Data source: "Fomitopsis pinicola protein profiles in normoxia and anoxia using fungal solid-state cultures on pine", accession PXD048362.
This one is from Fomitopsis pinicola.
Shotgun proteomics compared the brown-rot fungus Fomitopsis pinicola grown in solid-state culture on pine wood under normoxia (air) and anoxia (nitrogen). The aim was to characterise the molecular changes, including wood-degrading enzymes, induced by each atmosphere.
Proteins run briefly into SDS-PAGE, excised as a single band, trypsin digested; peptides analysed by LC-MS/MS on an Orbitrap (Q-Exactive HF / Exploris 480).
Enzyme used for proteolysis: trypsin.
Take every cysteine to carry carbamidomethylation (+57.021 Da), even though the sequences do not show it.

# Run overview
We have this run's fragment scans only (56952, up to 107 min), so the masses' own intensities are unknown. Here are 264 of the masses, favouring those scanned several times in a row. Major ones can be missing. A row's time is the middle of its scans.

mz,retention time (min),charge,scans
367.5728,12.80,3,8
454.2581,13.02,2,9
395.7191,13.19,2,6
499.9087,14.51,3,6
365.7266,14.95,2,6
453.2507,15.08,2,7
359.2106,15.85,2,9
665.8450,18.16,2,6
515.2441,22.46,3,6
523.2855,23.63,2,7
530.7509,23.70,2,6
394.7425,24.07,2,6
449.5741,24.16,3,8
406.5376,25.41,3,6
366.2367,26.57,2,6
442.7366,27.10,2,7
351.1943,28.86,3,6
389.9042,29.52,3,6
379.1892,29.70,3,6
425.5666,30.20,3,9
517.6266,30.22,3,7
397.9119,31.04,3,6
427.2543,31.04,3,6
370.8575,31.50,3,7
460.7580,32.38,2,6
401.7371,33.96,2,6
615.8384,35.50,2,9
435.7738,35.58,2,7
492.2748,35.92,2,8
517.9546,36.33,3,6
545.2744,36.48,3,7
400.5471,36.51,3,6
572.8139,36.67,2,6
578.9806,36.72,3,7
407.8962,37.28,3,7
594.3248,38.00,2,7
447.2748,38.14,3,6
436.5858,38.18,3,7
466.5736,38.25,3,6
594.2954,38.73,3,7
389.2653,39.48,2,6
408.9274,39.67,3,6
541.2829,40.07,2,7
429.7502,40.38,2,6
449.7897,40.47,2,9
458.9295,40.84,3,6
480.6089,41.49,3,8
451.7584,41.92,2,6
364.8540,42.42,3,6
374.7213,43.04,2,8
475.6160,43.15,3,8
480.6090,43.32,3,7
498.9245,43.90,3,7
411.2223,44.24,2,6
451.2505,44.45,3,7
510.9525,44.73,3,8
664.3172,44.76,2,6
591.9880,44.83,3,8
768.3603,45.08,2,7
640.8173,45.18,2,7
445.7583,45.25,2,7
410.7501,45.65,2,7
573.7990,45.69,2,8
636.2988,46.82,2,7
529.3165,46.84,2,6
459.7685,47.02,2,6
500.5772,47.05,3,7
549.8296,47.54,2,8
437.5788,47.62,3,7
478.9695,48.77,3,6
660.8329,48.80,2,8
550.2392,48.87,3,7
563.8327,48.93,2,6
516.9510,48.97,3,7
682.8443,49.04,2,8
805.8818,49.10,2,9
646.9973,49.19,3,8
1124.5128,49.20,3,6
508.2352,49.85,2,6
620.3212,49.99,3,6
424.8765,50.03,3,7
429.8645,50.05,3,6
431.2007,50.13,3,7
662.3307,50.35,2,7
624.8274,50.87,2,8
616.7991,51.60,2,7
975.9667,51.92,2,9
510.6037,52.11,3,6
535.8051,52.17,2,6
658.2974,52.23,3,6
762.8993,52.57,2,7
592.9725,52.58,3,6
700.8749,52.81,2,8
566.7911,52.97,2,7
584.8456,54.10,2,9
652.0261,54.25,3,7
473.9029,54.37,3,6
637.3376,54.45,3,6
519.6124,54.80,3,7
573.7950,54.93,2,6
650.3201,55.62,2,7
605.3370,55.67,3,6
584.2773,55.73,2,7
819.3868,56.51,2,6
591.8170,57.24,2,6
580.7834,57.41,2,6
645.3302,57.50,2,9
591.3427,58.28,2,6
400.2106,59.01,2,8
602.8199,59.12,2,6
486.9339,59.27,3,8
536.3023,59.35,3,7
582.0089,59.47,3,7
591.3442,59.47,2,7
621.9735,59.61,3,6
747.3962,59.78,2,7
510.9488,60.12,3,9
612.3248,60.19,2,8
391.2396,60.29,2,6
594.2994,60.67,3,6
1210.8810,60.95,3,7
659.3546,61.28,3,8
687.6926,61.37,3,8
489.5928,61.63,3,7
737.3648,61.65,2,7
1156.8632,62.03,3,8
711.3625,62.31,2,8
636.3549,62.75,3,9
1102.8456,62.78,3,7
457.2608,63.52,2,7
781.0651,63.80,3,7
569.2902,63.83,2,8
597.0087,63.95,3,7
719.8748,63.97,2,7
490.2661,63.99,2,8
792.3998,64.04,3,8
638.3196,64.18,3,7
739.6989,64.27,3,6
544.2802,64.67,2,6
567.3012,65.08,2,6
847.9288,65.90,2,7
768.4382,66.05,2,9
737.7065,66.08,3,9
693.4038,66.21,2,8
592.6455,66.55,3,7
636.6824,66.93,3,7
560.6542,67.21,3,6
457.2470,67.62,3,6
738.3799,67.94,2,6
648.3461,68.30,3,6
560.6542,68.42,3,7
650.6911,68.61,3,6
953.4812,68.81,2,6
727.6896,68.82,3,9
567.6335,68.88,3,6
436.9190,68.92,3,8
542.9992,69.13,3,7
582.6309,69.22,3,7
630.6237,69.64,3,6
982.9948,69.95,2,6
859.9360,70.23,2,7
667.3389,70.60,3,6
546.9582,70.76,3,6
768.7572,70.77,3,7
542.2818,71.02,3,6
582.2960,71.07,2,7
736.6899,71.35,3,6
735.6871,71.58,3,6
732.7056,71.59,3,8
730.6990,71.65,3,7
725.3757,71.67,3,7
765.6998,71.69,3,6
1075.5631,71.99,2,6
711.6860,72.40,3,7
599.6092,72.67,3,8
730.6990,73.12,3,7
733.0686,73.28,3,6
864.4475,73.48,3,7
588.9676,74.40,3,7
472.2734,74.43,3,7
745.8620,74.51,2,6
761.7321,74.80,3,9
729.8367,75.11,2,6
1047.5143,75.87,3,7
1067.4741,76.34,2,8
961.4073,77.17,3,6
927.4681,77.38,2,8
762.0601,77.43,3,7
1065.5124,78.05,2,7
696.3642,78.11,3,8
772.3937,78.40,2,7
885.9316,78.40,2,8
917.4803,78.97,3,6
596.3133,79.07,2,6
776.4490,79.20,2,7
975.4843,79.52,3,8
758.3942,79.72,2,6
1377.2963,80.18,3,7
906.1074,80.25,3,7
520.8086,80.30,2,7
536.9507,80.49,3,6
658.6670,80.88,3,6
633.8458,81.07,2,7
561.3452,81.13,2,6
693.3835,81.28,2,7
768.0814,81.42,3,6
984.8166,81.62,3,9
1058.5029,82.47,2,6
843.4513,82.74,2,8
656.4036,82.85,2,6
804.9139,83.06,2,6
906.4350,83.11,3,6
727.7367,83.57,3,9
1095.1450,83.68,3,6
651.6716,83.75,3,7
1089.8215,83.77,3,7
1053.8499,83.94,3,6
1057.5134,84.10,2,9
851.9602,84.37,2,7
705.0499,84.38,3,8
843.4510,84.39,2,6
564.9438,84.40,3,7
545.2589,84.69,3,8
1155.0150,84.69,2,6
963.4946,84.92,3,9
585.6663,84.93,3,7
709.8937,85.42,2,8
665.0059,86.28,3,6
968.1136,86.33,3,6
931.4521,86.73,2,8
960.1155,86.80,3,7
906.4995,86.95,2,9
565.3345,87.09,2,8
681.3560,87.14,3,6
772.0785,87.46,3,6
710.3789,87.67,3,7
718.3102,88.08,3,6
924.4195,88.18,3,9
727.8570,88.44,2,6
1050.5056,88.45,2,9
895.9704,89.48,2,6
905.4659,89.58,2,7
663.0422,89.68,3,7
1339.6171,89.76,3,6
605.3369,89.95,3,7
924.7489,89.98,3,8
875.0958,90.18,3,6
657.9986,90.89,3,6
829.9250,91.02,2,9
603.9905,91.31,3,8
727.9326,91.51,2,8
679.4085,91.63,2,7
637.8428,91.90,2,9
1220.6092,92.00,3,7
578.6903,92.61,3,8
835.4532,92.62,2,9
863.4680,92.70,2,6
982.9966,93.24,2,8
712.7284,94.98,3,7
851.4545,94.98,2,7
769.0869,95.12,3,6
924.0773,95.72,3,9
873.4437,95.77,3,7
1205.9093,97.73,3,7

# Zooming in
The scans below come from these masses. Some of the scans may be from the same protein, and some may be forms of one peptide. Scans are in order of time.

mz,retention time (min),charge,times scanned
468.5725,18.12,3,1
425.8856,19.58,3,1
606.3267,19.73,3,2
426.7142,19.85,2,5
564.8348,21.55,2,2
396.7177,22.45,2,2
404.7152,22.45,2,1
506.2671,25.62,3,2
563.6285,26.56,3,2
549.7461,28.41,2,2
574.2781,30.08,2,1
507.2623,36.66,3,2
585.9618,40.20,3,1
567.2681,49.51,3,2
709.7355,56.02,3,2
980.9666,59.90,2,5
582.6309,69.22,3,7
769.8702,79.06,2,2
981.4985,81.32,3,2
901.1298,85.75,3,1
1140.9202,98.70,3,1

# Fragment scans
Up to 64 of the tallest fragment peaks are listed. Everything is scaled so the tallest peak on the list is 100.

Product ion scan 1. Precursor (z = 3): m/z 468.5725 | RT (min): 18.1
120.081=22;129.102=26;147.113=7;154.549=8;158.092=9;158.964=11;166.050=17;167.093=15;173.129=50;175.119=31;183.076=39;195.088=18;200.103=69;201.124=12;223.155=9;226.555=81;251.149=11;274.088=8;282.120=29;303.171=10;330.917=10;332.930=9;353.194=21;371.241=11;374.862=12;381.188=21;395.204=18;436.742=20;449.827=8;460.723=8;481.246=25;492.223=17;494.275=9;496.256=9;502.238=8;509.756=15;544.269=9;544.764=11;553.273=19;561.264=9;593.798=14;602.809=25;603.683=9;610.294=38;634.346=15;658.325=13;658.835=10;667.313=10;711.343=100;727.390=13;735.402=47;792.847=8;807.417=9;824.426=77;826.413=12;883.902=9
First choice: AQVSGHLTNTYGR (0.99)
Source protein: NAD-binding protein (FOMPIDRAFT_1024125, S8E8I2, Fomitopsis schrenkii)
Identified fragments: 175.12 is y1 | 395.20 is y3 | 496.26 is y4 | 610.29 is y5 | 711.34 is y6 | 824.43 is y7 | 481.25 is y8^2+ | 509.76 is y9^2+ | 553.27 is y10^2+ | 602.81 is y11^2+ | 200.10 is b2 | 158.09 is y1-NH3 | 544.27 is y10-H2O^2+ | 544.76 is y10-NH3^2+ | 593.80 is y11-H2O^2+ | 658.33 is y12-NH3^2+ | 183.08 is b2-NH3 | 167.09 is internal-GH-CO | 195.09 is internal-GH | 223.16 is internal-HL-CO | 251.15 is internal-HL | 282.12 is internal-SGH | 381.19 is internal-VSGH

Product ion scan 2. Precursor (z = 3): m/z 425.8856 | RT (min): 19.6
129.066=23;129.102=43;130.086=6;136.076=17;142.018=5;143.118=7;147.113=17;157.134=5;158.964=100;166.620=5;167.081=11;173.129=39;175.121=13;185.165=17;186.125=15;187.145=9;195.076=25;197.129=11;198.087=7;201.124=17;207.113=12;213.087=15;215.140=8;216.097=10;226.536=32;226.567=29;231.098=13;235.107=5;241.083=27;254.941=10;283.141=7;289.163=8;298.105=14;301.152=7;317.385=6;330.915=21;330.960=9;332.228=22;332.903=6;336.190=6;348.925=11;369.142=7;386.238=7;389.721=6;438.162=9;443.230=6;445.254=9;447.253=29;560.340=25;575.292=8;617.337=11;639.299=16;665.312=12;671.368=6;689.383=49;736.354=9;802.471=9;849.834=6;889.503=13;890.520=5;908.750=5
First choice: EEGASIEIDGKK (0.99)
Source protein: NAD-binding protein (FOMPIDRAFT_1024125, S8E8I2, Fomitopsis schrenkii)
Identified fragments: 147.11 is y1 | 332.23 is y3 | 166.62 is y3^2+ | 447.25 is y4 | 560.34 is y5 | 689.38 is y6 | 802.47 is y7 | 889.50 is y8 | 445.25 is y8^2+ | 129.10 is y1-H2O | 130.09 is y1-NH3 | 671.37 is y6-H2O | 336.19 is y6-H2O^2+ | 241.08 is b2-H2O | 298.11 is b3-H2O | 369.14 is b4-H2O | 231.10 is a2 | 198.09 is internal-GAS-H2O | 216.10 is internal-GAS | 301.15 is internal-DGK

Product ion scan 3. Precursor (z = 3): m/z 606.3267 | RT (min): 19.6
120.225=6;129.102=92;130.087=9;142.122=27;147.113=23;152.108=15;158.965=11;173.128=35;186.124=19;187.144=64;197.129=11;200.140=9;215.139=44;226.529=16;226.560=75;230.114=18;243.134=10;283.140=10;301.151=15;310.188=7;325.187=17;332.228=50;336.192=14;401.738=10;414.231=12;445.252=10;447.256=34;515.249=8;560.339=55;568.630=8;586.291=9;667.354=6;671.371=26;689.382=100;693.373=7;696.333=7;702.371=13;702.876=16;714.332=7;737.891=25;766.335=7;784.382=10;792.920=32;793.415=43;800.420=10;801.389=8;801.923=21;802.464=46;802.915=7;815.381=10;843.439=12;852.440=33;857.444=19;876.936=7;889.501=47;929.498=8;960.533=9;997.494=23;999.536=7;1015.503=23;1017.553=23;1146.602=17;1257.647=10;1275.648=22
Relative to scan 2, this peptide measures about 541.32 Da heavier. Recurring here: that scan's y1, y3, y4, y5, y6, y7, y8 and y8^2+.
First choice: LTQAKEEGASIEIDGKK (0.99)
Source protein: NAD-binding protein (FOMPIDRAFT_1024125, S8E8I2, Fomitopsis schrenkii)
Identified fragments: 147.11 is y1 | 332.23 is y3 | 447.26 is y4 | 560.34 is y5 | 689.38 is y6 | 802.46 is y7 | 401.74 is y7^2+ | 889.50 is y8 | 445.25 is y8^2+ | 960.53 is y9 | 1017.55 is y10 | 1146.60 is y11 | 1275.65 is y12 | 702.37 is y13^2+ | 737.89 is y14^2+ | 801.92 is y15^2+ | 852.44 is y16^2+ | 568.63 is y16^3+ | 215.14 is b2 | 414.23 is b4 | 671.37 is b6 | 336.19 is b6^2+ | 800.42 is b7 | 857.44 is b8 | 1015.50 is b10 | 1257.65 is b12 | 129.10 is y1-H2O | 130.09 is y1-NH3 | 999.54 is y10-H2O | 693.37 is y13-H2O^2+ | 792.92 is y15-H2O^2+ | 793.42 is y15-NH3^2+ | 843.44 is y16-H2O^2+ | 197.13 is b2-H2O | 325.19 is b3-H2O | 997.49 is b10-H2O | 187.14 is a2 | 186.12 is internal-GK | 200.14 is internal-AK | 230.11 is internal-TQ | 243.13 is internal-IE | 283.14 is internal-TQA-H2O | 301.15 is internal-TQA | 702.88 is y13^2+ M+1

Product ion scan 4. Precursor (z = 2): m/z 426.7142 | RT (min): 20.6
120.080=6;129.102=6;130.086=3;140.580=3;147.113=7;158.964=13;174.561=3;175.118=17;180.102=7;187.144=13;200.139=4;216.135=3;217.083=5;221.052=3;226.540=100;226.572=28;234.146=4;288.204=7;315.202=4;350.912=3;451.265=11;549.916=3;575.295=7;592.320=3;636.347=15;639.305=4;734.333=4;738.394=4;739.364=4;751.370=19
First choice: TDSFNLR (0.95)
Source protein: CBM21 domain-containing protein (FOMPIDRAFT_68151, S8DZI1, Fomitopsis schrenkii)
Identified fragments: 175.12 is y1 | 288.20 is y2 | 636.35 is y5 | 751.37 is y6 | 217.08 is b2 | 734.33 is y6-NH3 | 120.08 is imm F

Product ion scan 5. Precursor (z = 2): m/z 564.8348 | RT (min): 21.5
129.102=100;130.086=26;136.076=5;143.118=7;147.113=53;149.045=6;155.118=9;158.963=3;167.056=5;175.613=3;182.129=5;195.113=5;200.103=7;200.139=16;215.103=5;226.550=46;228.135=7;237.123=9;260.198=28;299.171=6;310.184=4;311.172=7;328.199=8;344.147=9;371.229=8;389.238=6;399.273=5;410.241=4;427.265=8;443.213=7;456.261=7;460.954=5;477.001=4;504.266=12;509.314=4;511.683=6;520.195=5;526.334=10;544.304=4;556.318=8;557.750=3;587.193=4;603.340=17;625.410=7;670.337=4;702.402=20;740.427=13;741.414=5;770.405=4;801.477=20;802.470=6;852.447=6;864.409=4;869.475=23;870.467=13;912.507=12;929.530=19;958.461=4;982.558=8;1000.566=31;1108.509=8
First choice: KAQVVVDEIK (0.99)
Source protein: NAD-binding protein (FOMPIDRAFT_1024125, S8E8I2, Fomitopsis schrenkii)
Identified fragments: 147.11 is y1 | 260.20 is y2 | 389.24 is y3 | 504.27 is y4 | 603.34 is y5 | 702.40 is y6 | 801.48 is y7 | 929.53 is y8 | 1000.57 is y9 | 200.14 is b2 | 328.20 is b3 | 427.27 is b4 | 526.33 is b5 | 625.41 is b6 | 740.43 is b7 | 869.48 is b8 | 982.56 is b9 | 129.10 is y1-H2O | 130.09 is y1-NH3 | 371.23 is y3-H2O | 912.51 is y8-NH3 | 456.26 is y8-H2O^2+ | 182.13 is b2-H2O | 310.18 is b3-H2O | 311.17 is b3-NH3 | 410.24 is b4-NH3 | 509.31 is b5-NH3 | 852.45 is b8-NH3 | 399.27 is a4 | 556.32 is precursor-NH3^2+ | 200.10 is internal-AQ | 215.10 is internal-VD | 228.14 is internal-QV | 299.17 is internal-AQV | 344.15 is internal-VDE | 443.21 is internal-VVDE

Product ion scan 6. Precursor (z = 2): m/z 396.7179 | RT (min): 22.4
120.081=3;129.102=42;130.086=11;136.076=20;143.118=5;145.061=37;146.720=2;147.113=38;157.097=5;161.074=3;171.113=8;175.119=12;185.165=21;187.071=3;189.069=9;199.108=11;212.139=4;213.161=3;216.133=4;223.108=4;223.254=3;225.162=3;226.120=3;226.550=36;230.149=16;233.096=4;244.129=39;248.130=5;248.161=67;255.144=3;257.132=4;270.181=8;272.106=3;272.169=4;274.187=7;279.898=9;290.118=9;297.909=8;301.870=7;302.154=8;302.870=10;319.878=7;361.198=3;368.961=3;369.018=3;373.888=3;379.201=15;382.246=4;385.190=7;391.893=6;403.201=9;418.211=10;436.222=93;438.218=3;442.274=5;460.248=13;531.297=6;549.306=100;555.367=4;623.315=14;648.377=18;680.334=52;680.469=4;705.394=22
First choice: SGVIGMTK (0.99)
Source protein: NAD-binding protein (FOMPIDRAFT_1024125, S8E8I2, Fomitopsis schrenkii)
Identified fragments: 147.11 is y1 | 248.16 is y2 | 379.20 is y3 | 436.22 is y4 | 549.31 is y5 | 648.38 is y6 | 705.39 is y7 | 145.06 is b2 | 244.13 is b3 | 129.10 is y1-H2O | 130.09 is y1-NH3 | 230.15 is y2-H2O | 418.21 is y4-H2O | 531.30 is y5-H2O | 226.12 is b3-H2O | 216.13 is a3 | 143.12 is internal-IG-CO | 157.10 is internal-GV | 161.07 is internal-GM-CO | 171.11 is internal-IG | 185.17 is internal-VI-CO | 189.07 is internal-GM | 213.16 is internal-VI | 233.10 is internal-MT | 270.18 is internal-GVI | 272.11 is internal-GMT-H2O | 290.12 is internal-GMT | 302.15 is internal-IGM | 403.20 is internal-IGMT

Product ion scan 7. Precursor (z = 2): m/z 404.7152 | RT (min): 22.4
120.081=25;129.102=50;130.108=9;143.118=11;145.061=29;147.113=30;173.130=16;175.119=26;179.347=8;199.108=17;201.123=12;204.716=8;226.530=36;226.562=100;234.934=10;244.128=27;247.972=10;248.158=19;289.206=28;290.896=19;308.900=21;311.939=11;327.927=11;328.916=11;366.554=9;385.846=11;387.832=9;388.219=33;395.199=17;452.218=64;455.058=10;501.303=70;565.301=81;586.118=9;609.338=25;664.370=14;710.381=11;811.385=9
Relative to scan 6, the neutral mass is about 15.99 Da heavier. Shared peaks include that scan's b2, b3, y1 and y2. Shifted by that mass: that scan's y3 to 395.20, y4 to 452.22, y5 to 565.30, y6 to 664.37.
First choice: SGVIGM(+15.99)TK (0.99)
Source protein: NAD-binding protein (FOMPIDRAFT_1024125, S8E8I2, Fomitopsis schrenkii)
Identified fragments: 147.11 is y1 | 248.16 is y2 | 395.20 is y3 | 452.22 is y4 | 565.30 is y5 | 664.37 is y6 | 145.06 is b2 | 244.13 is b3 | 129.10 is y1-H2O | 388.22 is y4-CH4SO | 501.30 is y5-CH4SO

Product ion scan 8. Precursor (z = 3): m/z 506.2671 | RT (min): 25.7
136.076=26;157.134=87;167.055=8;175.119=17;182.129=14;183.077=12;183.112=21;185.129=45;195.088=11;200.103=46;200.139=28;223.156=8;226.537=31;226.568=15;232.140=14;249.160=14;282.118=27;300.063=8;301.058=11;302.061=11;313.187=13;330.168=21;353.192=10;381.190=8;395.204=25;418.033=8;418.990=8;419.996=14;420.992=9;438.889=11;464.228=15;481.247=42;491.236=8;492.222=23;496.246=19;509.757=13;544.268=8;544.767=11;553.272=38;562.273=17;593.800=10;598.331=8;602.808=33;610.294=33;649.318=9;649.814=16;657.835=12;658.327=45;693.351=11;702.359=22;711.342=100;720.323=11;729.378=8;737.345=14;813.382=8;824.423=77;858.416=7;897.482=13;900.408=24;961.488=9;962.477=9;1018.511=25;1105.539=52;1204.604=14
Against scan 1, this peptide measures about 113.08 Da heavier. Shared peaks include scan 1's y3, y5, y6, y7, y8^2+, y9^2+, y10^2+ and y11^2+. Moved by the same mass: that scan's b2 to 313.19 (b3 here).
First choice: LAQVSGHLTNTYGR (0.99)
Source protein: NAD-binding protein (FOMPIDRAFT_1024125, S8E8I2, Fomitopsis schrenkii)
Identified fragments: 175.12 is y1 | 232.14 is y2 | 395.20 is y3 | 610.29 is y5 | 711.34 is y6 | 824.42 is y7 | 961.49 is y8 | 481.25 is y8^2+ | 1018.51 is y9 | 509.76 is y9^2+ | 1105.54 is y10 | 553.27 is y10^2+ | 1204.60 is y11 | 602.81 is y11^2+ | 702.36 is y13^2+ | 185.13 is b2 | 313.19 is b3 | 544.27 is y10-H2O^2+ | 593.80 is y11-H2O^2+ | 657.84 is y12-H2O^2+ | 658.33 is y12-NH3^2+ | 693.35 is y13-H2O^2+ | 157.13 is a2 | 195.09 is internal-GH | 200.10 is internal-AQ | 282.12 is internal-SGH | 381.19 is internal-VSGH | 136.08 is imm Y

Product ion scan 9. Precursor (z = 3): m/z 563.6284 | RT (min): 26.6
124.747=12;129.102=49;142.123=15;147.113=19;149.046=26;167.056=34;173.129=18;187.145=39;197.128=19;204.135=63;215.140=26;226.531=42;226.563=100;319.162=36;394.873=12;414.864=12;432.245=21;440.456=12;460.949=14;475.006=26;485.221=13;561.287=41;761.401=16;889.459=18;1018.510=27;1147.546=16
Relative to scan 3, the neutral mass is about 128.09 Da lighter. Shared peaks include that scan's b2 and y1. Moved by the same mass: scan 3's y3 to 204.14 (y2 here), y4 to 319.16 (y3 here), y5 to 432.25 (y4 here), y6 to 561.29 (y5 here), y8 to 761.40 (y7 here).
First choice: LTQAKEEGASIEIDGK (0.99)
Source protein: NAD-binding protein (FOMPIDRAFT_1024125, S8E8I2, Fomitopsis schrenkii)
Identified fragments: 147.11 is y1 | 204.14 is y2 | 319.16 is y3 | 432.25 is y4 | 561.29 is y5 | 761.40 is y7 | 889.46 is y9 | 1018.51 is y10 | 1147.55 is y11 | 215.14 is b2 | 129.10 is y1-H2O | 197.13 is b2-H2O | 187.15 is a2

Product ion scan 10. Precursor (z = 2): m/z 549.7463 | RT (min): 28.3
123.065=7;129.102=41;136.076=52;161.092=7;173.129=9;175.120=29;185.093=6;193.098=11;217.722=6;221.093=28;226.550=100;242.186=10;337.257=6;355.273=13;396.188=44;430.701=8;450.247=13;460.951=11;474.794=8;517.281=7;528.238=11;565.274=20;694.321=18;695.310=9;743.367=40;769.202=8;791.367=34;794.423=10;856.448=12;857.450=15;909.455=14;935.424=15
First choice: YGSPEDFQR (0.99)
Source protein: D-lactate dehydrogenase (cytochrome) (FOMPIDRAFT_129619, S8FJL4, Fomitopsis schrenkii)
Identified fragments: 175.12 is y1 | 450.25 is y3 | 565.27 is y4 | 694.32 is y5 | 791.37 is y6 | 396.19 is y6^2+ | 935.42 is y8 | 221.09 is b2 | 430.70 is y7-H2O^2+ | 193.10 is a2 | 185.09 is internal-SP | 136.08 is imm Y

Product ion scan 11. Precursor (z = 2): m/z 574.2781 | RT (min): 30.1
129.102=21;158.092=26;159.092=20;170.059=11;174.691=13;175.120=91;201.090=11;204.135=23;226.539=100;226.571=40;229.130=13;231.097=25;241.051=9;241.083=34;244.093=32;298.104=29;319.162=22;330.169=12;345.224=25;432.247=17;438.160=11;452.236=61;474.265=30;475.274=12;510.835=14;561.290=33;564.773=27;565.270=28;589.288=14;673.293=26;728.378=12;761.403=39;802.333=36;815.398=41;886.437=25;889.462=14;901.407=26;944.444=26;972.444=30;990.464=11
Against scan 2, the neutral mass is about 128.09 Da lighter. Moved by the same mass: that scan's y3 to 204.14 (y2 here), y4 to 319.16 (y3 here), y5 to 432.25 (y4 here), y6 to 561.29 (y5 here), y8 to 761.40 (y7 here).
First choice: EEGASIEIDGK (0.98)
Source protein: NAD-binding protein (FOMPIDRAFT_1024125, S8E8I2, Fomitopsis schrenkii)
Identified fragments: 204.14 is y2 | 319.16 is y3 | 432.25 is y4 | 561.29 is y5 | 761.40 is y7 | 889.46 is y9 | 129.10 is y1-H2O | 241.08 is b2-H2O | 298.10 is b3-H2O | 231.10 is a2 | 565.27 is precursor-H2O^2+ | 330.17 is internal-SIE

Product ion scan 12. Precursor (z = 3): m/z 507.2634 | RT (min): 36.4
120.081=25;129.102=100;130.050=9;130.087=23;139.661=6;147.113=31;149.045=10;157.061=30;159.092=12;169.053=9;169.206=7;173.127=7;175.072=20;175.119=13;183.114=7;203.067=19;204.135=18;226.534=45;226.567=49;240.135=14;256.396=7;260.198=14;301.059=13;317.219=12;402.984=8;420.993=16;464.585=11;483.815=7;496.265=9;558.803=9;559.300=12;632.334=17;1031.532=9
First choice: no reliable match

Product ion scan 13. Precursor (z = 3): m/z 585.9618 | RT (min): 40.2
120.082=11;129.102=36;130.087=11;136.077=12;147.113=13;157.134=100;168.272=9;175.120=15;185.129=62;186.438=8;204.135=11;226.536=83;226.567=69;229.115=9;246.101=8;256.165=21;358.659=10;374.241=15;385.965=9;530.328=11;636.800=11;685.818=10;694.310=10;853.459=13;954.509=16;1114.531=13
First choice: AIALDGTCTGEHGVGLGK (0.99)
Source protein: D-lactate dehydrogenase (cytochrome) (FOMPIDRAFT_129619, S8FJL4, Fomitopsis schrenkii)
Identified fragments: 147.11 is y1 | 204.14 is y2 | 374.24 is y4 | 530.33 is y6 | 853.46 is y9 | 954.51 is y10 | 1114.53 is y11 | 636.80 is y13^2+ | 694.31 is y14^2+ | 185.13 is b2 | 256.17 is b3 | 129.10 is y1-H2O | 130.09 is y1-NH3 | 157.13 is a2

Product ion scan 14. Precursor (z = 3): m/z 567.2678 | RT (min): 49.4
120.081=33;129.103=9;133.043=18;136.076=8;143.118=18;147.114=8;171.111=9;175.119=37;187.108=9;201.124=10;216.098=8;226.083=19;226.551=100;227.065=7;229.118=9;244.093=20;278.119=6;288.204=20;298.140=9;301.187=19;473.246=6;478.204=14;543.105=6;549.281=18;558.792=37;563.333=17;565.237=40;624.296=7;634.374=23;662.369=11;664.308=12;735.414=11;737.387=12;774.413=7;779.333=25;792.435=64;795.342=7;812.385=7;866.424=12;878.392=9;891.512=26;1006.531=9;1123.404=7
First choice: SPHVGAICVDVSGMDR (0.99)
Source protein: D-lactate dehydrogenase (cytochrome) (FOMPIDRAFT_129619, S8FJL4, Fomitopsis schrenkii)
Identified fragments: 175.12 is y1 | 478.20 is y4 | 565.24 is y5 | 664.31 is y6 | 779.33 is y7 | 878.39 is y8 | 549.28 is b6 | 662.37 is b7 | 133.04 is imm C(cam)

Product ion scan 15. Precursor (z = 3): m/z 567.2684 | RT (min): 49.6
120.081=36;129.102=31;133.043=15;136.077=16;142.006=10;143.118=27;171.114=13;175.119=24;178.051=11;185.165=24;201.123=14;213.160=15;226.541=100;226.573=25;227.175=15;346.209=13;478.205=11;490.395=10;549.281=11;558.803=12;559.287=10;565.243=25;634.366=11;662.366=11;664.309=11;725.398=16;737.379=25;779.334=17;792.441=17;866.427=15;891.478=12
Same precursor as scan 14 and at about the same time. Recurring here: scan 14's b6, b7, y1, y4, y5, y6 and y7.
First choice: SPHVGAICVDVSGMDR (0.90)
Source protein: D-lactate dehydrogenase (cytochrome) (FOMPIDRAFT_129619, S8FJL4, Fomitopsis schrenkii)
Identified fragments: 175.12 is y1 | 478.21 is y4 | 565.24 is y5 | 664.31 is y6 | 779.33 is y7 | 549.28 is b6 | 662.37 is b7 | 559.29 is b11-H2O^2+ | 634.37 is a7 | 133.04 is imm C(cam)

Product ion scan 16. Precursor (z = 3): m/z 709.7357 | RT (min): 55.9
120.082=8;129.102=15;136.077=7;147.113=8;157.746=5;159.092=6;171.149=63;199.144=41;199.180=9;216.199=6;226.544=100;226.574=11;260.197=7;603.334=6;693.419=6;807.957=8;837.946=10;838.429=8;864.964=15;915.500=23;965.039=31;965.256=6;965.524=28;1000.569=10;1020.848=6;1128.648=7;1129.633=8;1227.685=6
Compared with scan 5, this peptide measures about 998.53 Da heavier. Shared peaks include scan 5's y1, y2, y5 and y9.
First choice: VVVTDLDEKKAQVVVDEIK (0.90)
Source protein: NAD-binding protein (FOMPIDRAFT_1024125, S8E8I2, Fomitopsis schrenkii)
Identified fragments: 147.11 is y1 | 260.20 is y2 | 603.33 is y5 | 1000.57 is y9 | 1128.65 is y10 | 864.96 is y15^2+ | 915.50 is y16^2+ | 965.04 is y17^2+ | 199.14 is b2 | 129.10 is y1-H2O | 171.15 is a2

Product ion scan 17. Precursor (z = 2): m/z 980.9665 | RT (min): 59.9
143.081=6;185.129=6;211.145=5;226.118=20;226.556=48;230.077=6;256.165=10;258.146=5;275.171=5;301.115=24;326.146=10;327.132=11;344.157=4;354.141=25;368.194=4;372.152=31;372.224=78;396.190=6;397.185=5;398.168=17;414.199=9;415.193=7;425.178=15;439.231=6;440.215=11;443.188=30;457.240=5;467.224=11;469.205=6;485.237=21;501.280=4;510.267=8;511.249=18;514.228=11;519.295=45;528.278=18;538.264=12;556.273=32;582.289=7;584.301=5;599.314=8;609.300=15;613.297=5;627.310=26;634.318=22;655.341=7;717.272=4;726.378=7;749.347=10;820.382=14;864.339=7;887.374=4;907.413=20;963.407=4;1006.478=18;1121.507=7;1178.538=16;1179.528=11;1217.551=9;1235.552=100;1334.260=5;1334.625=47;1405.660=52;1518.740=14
First choice: AAGGDALAVGGDVSADDFPQK (0.99)
Source protein: NAD-binding protein (FOMPIDRAFT_1024125, S8E8I2, Fomitopsis schrenkii)
Identified fragments: 275.17 is y2 | 372.22 is y3 | 519.30 is y4 | 634.32 is y5 | 749.35 is y6 | 820.38 is y7 | 907.41 is y8 | 1006.48 is y9 | 1121.51 is y10 | 1178.54 is y11 | 1235.55 is y12 | 1334.63 is y13 | 1405.66 is y14 | 1518.74 is y15 | 143.08 is b2 | 372.15 is b5 | 443.19 is b6 | 556.27 is b7 | 627.31 is b8 | 726.38 is b9 | 258.15 is y2-NH3 | 501.28 is y4-H2O | 1217.55 is y12-H2O | 354.14 is b5-H2O | 425.18 is b6-H2O | 538.26 is b7-H2O | 609.30 is b8-H2O | 344.16 is a5 | 415.19 is a6 | 528.28 is a7 | 599.31 is a8 | 185.13 is internal-AL | 226.12 is internal-PQ | 230.08 is internal-GGD | 256.17 is internal-ALA | 301.12 is internal-AGGD

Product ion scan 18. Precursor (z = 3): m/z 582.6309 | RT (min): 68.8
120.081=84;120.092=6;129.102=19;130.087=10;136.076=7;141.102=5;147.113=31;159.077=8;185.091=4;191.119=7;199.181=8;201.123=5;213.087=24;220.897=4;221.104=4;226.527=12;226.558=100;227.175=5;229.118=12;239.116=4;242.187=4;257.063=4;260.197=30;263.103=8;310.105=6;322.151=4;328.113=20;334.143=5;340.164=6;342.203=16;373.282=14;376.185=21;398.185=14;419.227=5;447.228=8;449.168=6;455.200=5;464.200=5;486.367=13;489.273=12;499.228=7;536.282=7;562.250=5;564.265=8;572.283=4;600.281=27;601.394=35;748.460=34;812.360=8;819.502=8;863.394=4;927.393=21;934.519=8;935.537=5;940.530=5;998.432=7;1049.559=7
First choice: M(+15.99)LHTTPDDAFDIIIK (0.99)
Source protein: NAD-binding protein (FOMPIDRAFT_1024125, S8E8I2, Fomitopsis schrenkii)
Identified fragments: 147.11 is y1 | 260.20 is y2 | 373.28 is y3 | 486.37 is y4 | 601.39 is y5 | 748.46 is y6 | 819.50 is y7 | 934.52 is y8 | 1049.56 is y9 | 398.19 is b3 | 499.23 is b4 | 600.28 is b5 | 812.36 is b7 | 927.39 is b8 | 464.20 is b8^2+ | 998.43 is b9 | 129.10 is y1-H2O | 130.09 is y1-NH3 | 242.19 is y2-H2O | 536.28 is b5-CH4SO | 340.16 is b6-H2O^2+ | 863.39 is b8-CH4SO | 455.20 is b8-H2O^2+ | 572.28 is a5 | 185.09 is internal-PD-CO | 199.18 is internal-II-CO | 201.12 is internal-DI-CO | 213.09 is internal-PD | 221.10 is internal-HT-H2O | 227.18 is internal-II | 229.12 is internal-DI | 239.12 is internal-HT | 263.10 is internal-FD | 328.11 is internal-PDD | 334.14 is internal-DAF | 342.20 is internal-DII | 376.19 is internal-FDI | 447.23 is internal-AFDI | 449.17 is internal-DDAF | 489.27 is internal-FDII | 120.08 is imm F

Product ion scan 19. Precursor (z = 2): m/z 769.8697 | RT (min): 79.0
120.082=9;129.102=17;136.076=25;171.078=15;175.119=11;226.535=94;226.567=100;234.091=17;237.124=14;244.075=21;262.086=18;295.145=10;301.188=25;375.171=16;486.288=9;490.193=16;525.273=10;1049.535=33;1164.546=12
First choice: CTIDPYNLFNPGK (0.90)
Source protein: D-lactate dehydrogenase (cytochrome) (FOMPIDRAFT_129619, S8FJL4, Fomitopsis schrenkii)
Identified fragments: 301.19 is y3 | 1049.54 is y9 | 525.27 is y9^2+ | 1164.55 is y10 | 262.09 is b2 | 375.17 is b3 | 490.19 is b4 | 129.10 is y1-H2O | 244.08 is b2-H2O | 234.09 is a2 | 120.08 is imm F | 136.08 is imm Y

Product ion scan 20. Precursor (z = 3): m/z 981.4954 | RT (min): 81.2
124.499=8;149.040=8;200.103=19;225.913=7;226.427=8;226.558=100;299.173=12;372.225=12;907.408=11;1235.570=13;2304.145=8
Relative to scan 17, the neutral mass is about 981.55 Da heavier. Shared peaks include that scan's y3, y8 and y12.
First choice: AQVVVDEIKAAGGDALAVGGDVSADDFPQK (0.60); another sequence or form (0.40)
Source protein: NAD-binding protein (FOMPIDRAFT_1024125, S8E8I2, Fomitopsis schrenkii), if the peptide is right
Identified fragments: 372.23 is y3 | 907.41 is y8 | 1235.57 is y12 | 200.10 is b2 | 299.17 is b3

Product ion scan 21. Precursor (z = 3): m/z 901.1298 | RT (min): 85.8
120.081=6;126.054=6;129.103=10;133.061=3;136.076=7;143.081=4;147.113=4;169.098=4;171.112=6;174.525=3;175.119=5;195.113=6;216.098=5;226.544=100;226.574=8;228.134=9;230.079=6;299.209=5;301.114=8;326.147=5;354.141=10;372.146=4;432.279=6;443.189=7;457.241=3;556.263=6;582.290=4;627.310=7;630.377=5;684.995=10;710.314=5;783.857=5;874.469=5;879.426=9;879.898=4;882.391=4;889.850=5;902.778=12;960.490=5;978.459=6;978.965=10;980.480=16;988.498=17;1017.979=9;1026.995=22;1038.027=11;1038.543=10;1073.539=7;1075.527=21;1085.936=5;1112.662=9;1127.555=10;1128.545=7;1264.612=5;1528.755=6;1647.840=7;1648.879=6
Compared with scan 17, the neutral mass is about 740.45 Da heavier. The peaks in common include scan 17's b2, b5, b6, b7 and b8. Shifted by that mass: that scan's y3 to 1112.66 (y10 here), y8 to 1647.84 (y15 here).
First choice: AAGGDALAVGGDVSADDFPQKVLDATIK (0.90)
Source protein: NAD-binding protein (FOMPIDRAFT_1024125, S8E8I2, Fomitopsis schrenkii)
Identified fragments: 147.11 is y1 | 432.28 is y4 | 1112.66 is y10 | 630.38 is y11^2+ | 1647.84 is y15 | 988.50 is y19^2+ | 1038.03 is y20^2+ | 1073.54 is y21^2+ | 143.08 is b2 | 372.15 is b5 | 443.19 is b6 | 556.26 is b7 | 627.31 is b8 | 129.10 is y1-H2O | 354.14 is b5-H2O | 228.13 is internal-AVG | 301.11 is internal-AGGD | 120.08 is imm F

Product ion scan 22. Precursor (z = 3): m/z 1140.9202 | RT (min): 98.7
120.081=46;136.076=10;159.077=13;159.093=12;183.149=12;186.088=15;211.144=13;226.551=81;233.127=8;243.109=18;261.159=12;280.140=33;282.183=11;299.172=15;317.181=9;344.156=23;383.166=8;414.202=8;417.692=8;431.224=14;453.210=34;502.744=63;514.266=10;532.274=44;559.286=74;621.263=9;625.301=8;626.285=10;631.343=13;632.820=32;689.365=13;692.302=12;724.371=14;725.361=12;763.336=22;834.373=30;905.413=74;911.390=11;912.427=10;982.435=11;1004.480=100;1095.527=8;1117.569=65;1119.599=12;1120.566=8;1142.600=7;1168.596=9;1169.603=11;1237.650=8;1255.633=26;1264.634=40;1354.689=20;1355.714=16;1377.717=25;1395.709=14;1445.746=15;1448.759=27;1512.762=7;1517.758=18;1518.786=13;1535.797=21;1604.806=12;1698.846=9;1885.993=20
First choice: AAHPDEAAAAVLFLASPLASYVSGHTLEVTGGQGI (0.99)
Source protein: NAD-binding protein (FOMPIDRAFT_1024125, S8E8I2, Fomitopsis schrenkii)
Identified fragments: 317.18 is y3 | 431.22 is y5 | 532.27 is y6 | 631.34 is y7 | 1168.60 is y12 | 1255.63 is y13 | 1354.69 is y14 | 1517.76 is y15 | 1604.81 is y16 | 1885.99 is y19 | 280.14 is b3 | 621.26 is b6 | 692.30 is b7 | 763.34 is b8 | 834.37 is b9 | 417.69 is b9^2+ | 905.41 is b10 | 453.21 is b10^2+ | 1004.48 is b11 | 502.74 is b11^2+ | 1117.57 is b12 | 559.29 is b12^2+ | 1264.63 is b13 | 632.82 is b13^2+ | 1377.72 is b14 | 689.37 is b14^2+ | 1448.76 is b15 | 1535.80 is b16 | 1395.71 is b28^2+ | 299.17 is y3-H2O | 414.20 is y5-NH3 | 514.27 is y6-H2O | 159.08 is internal-AS | 183.15 is internal-PL-CO | 186.09 is internal-GQ | 211.14 is internal-PL | 243.11 is internal-GGQ | 261.16 is internal-LF | 282.18 is internal-PLA | 344.16 is internal-TGGQ | 383.17 is internal-SGHT | 120.08 is imm F | 136.08 is imm Y | 1169.60 is y12 M+1

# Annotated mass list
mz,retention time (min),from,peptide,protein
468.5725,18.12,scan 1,AQVSGHLTNTYGR,NAD-binding protein (S8E8I2)
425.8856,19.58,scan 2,EEGASIEIDGKK,NAD-binding protein (S8E8I2)
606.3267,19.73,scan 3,LTQAKEEGASIEIDGKK,NAD-binding protein (S8E8I2)
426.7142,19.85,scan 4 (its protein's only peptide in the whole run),TDSFNLR,CBM21 domain-containing protein (S8DZI1) (rests on one peptide)
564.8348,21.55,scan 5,KAQVVVDEIK,NAD-binding protein (S8E8I2)
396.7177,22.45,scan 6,SGVIGMTK,NAD-binding protein (S8E8I2)
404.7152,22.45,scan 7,SGVIGM(+15.99)TK,NAD-binding protein (S8E8I2)
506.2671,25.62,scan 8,LAQVSGHLTNTYGR,NAD-binding protein (S8E8I2)
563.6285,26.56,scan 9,LTQAKEEGASIEIDGK,NAD-binding protein (S8E8I2)
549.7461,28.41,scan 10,YGSPEDFQR,D-lactate dehydrogenase (cytochrome) (S8FJL4)
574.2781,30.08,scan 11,EEGASIEIDGK,NAD-binding protein (S8E8I2)
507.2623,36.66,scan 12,unknown,-
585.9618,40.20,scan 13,AIALDGTCTGEHGVGLGK,D-lactate dehydrogenase (cytochrome) (S8FJL4)
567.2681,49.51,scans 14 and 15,SPHVGAICVDVSGMDR,D-lactate dehydrogenase (cytochrome) (S8FJL4)
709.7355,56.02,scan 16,VVVTDLDEKKAQVVVDEIK,NAD-binding protein (S8E8I2)
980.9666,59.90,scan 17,AAGGDALAVGGDVSADDFPQK,NAD-binding protein (S8E8I2)
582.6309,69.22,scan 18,M(+15.99)LHTTPDDAFDIIIK,NAD-binding protein (S8E8I2)
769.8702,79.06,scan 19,CTIDPYNLFNPGK,D-lactate dehydrogenase (cytochrome) (S8FJL4)
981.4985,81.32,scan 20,AQVVVDEIKAAGGDALAVGGDVSADDFPQK (uncertain),"NAD-binding protein (S8E8I2), if the peptide is right"
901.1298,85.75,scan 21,AAGGDALAVGGDVSADDFPQKVLDATIK,NAD-binding protein (S8E8I2)
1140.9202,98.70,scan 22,AAHPDEAAAAVLFLASPLASYVSGHTLEVTGGQGI,NAD-binding protein (S8E8I2)

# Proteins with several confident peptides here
- Scans 1, 2, 3, 5, 6, 7, 8, 9, 11, 16, 17, 18, 21 and 22: 13 peptides of NAD-binding protein (FOMPIDRAFT_1024125, S8E8I2, Fomitopsis schrenkii). These scans cover residues 5-18, 49-95, 114-128, 179-186, 211-227 and 250-284 of its 284 residues. Scan 20 may belong here too.
- Scans 10, 13, 14, 15 and 19: 4 peptides of D-lactate dehydrogenase (cytochrome) (FOMPIDRAFT_129619, S8FJL4, Fomitopsis schrenkii). These scans cover residues 81-89, 168-183, 494-511 and 532-544 of its 585 residues.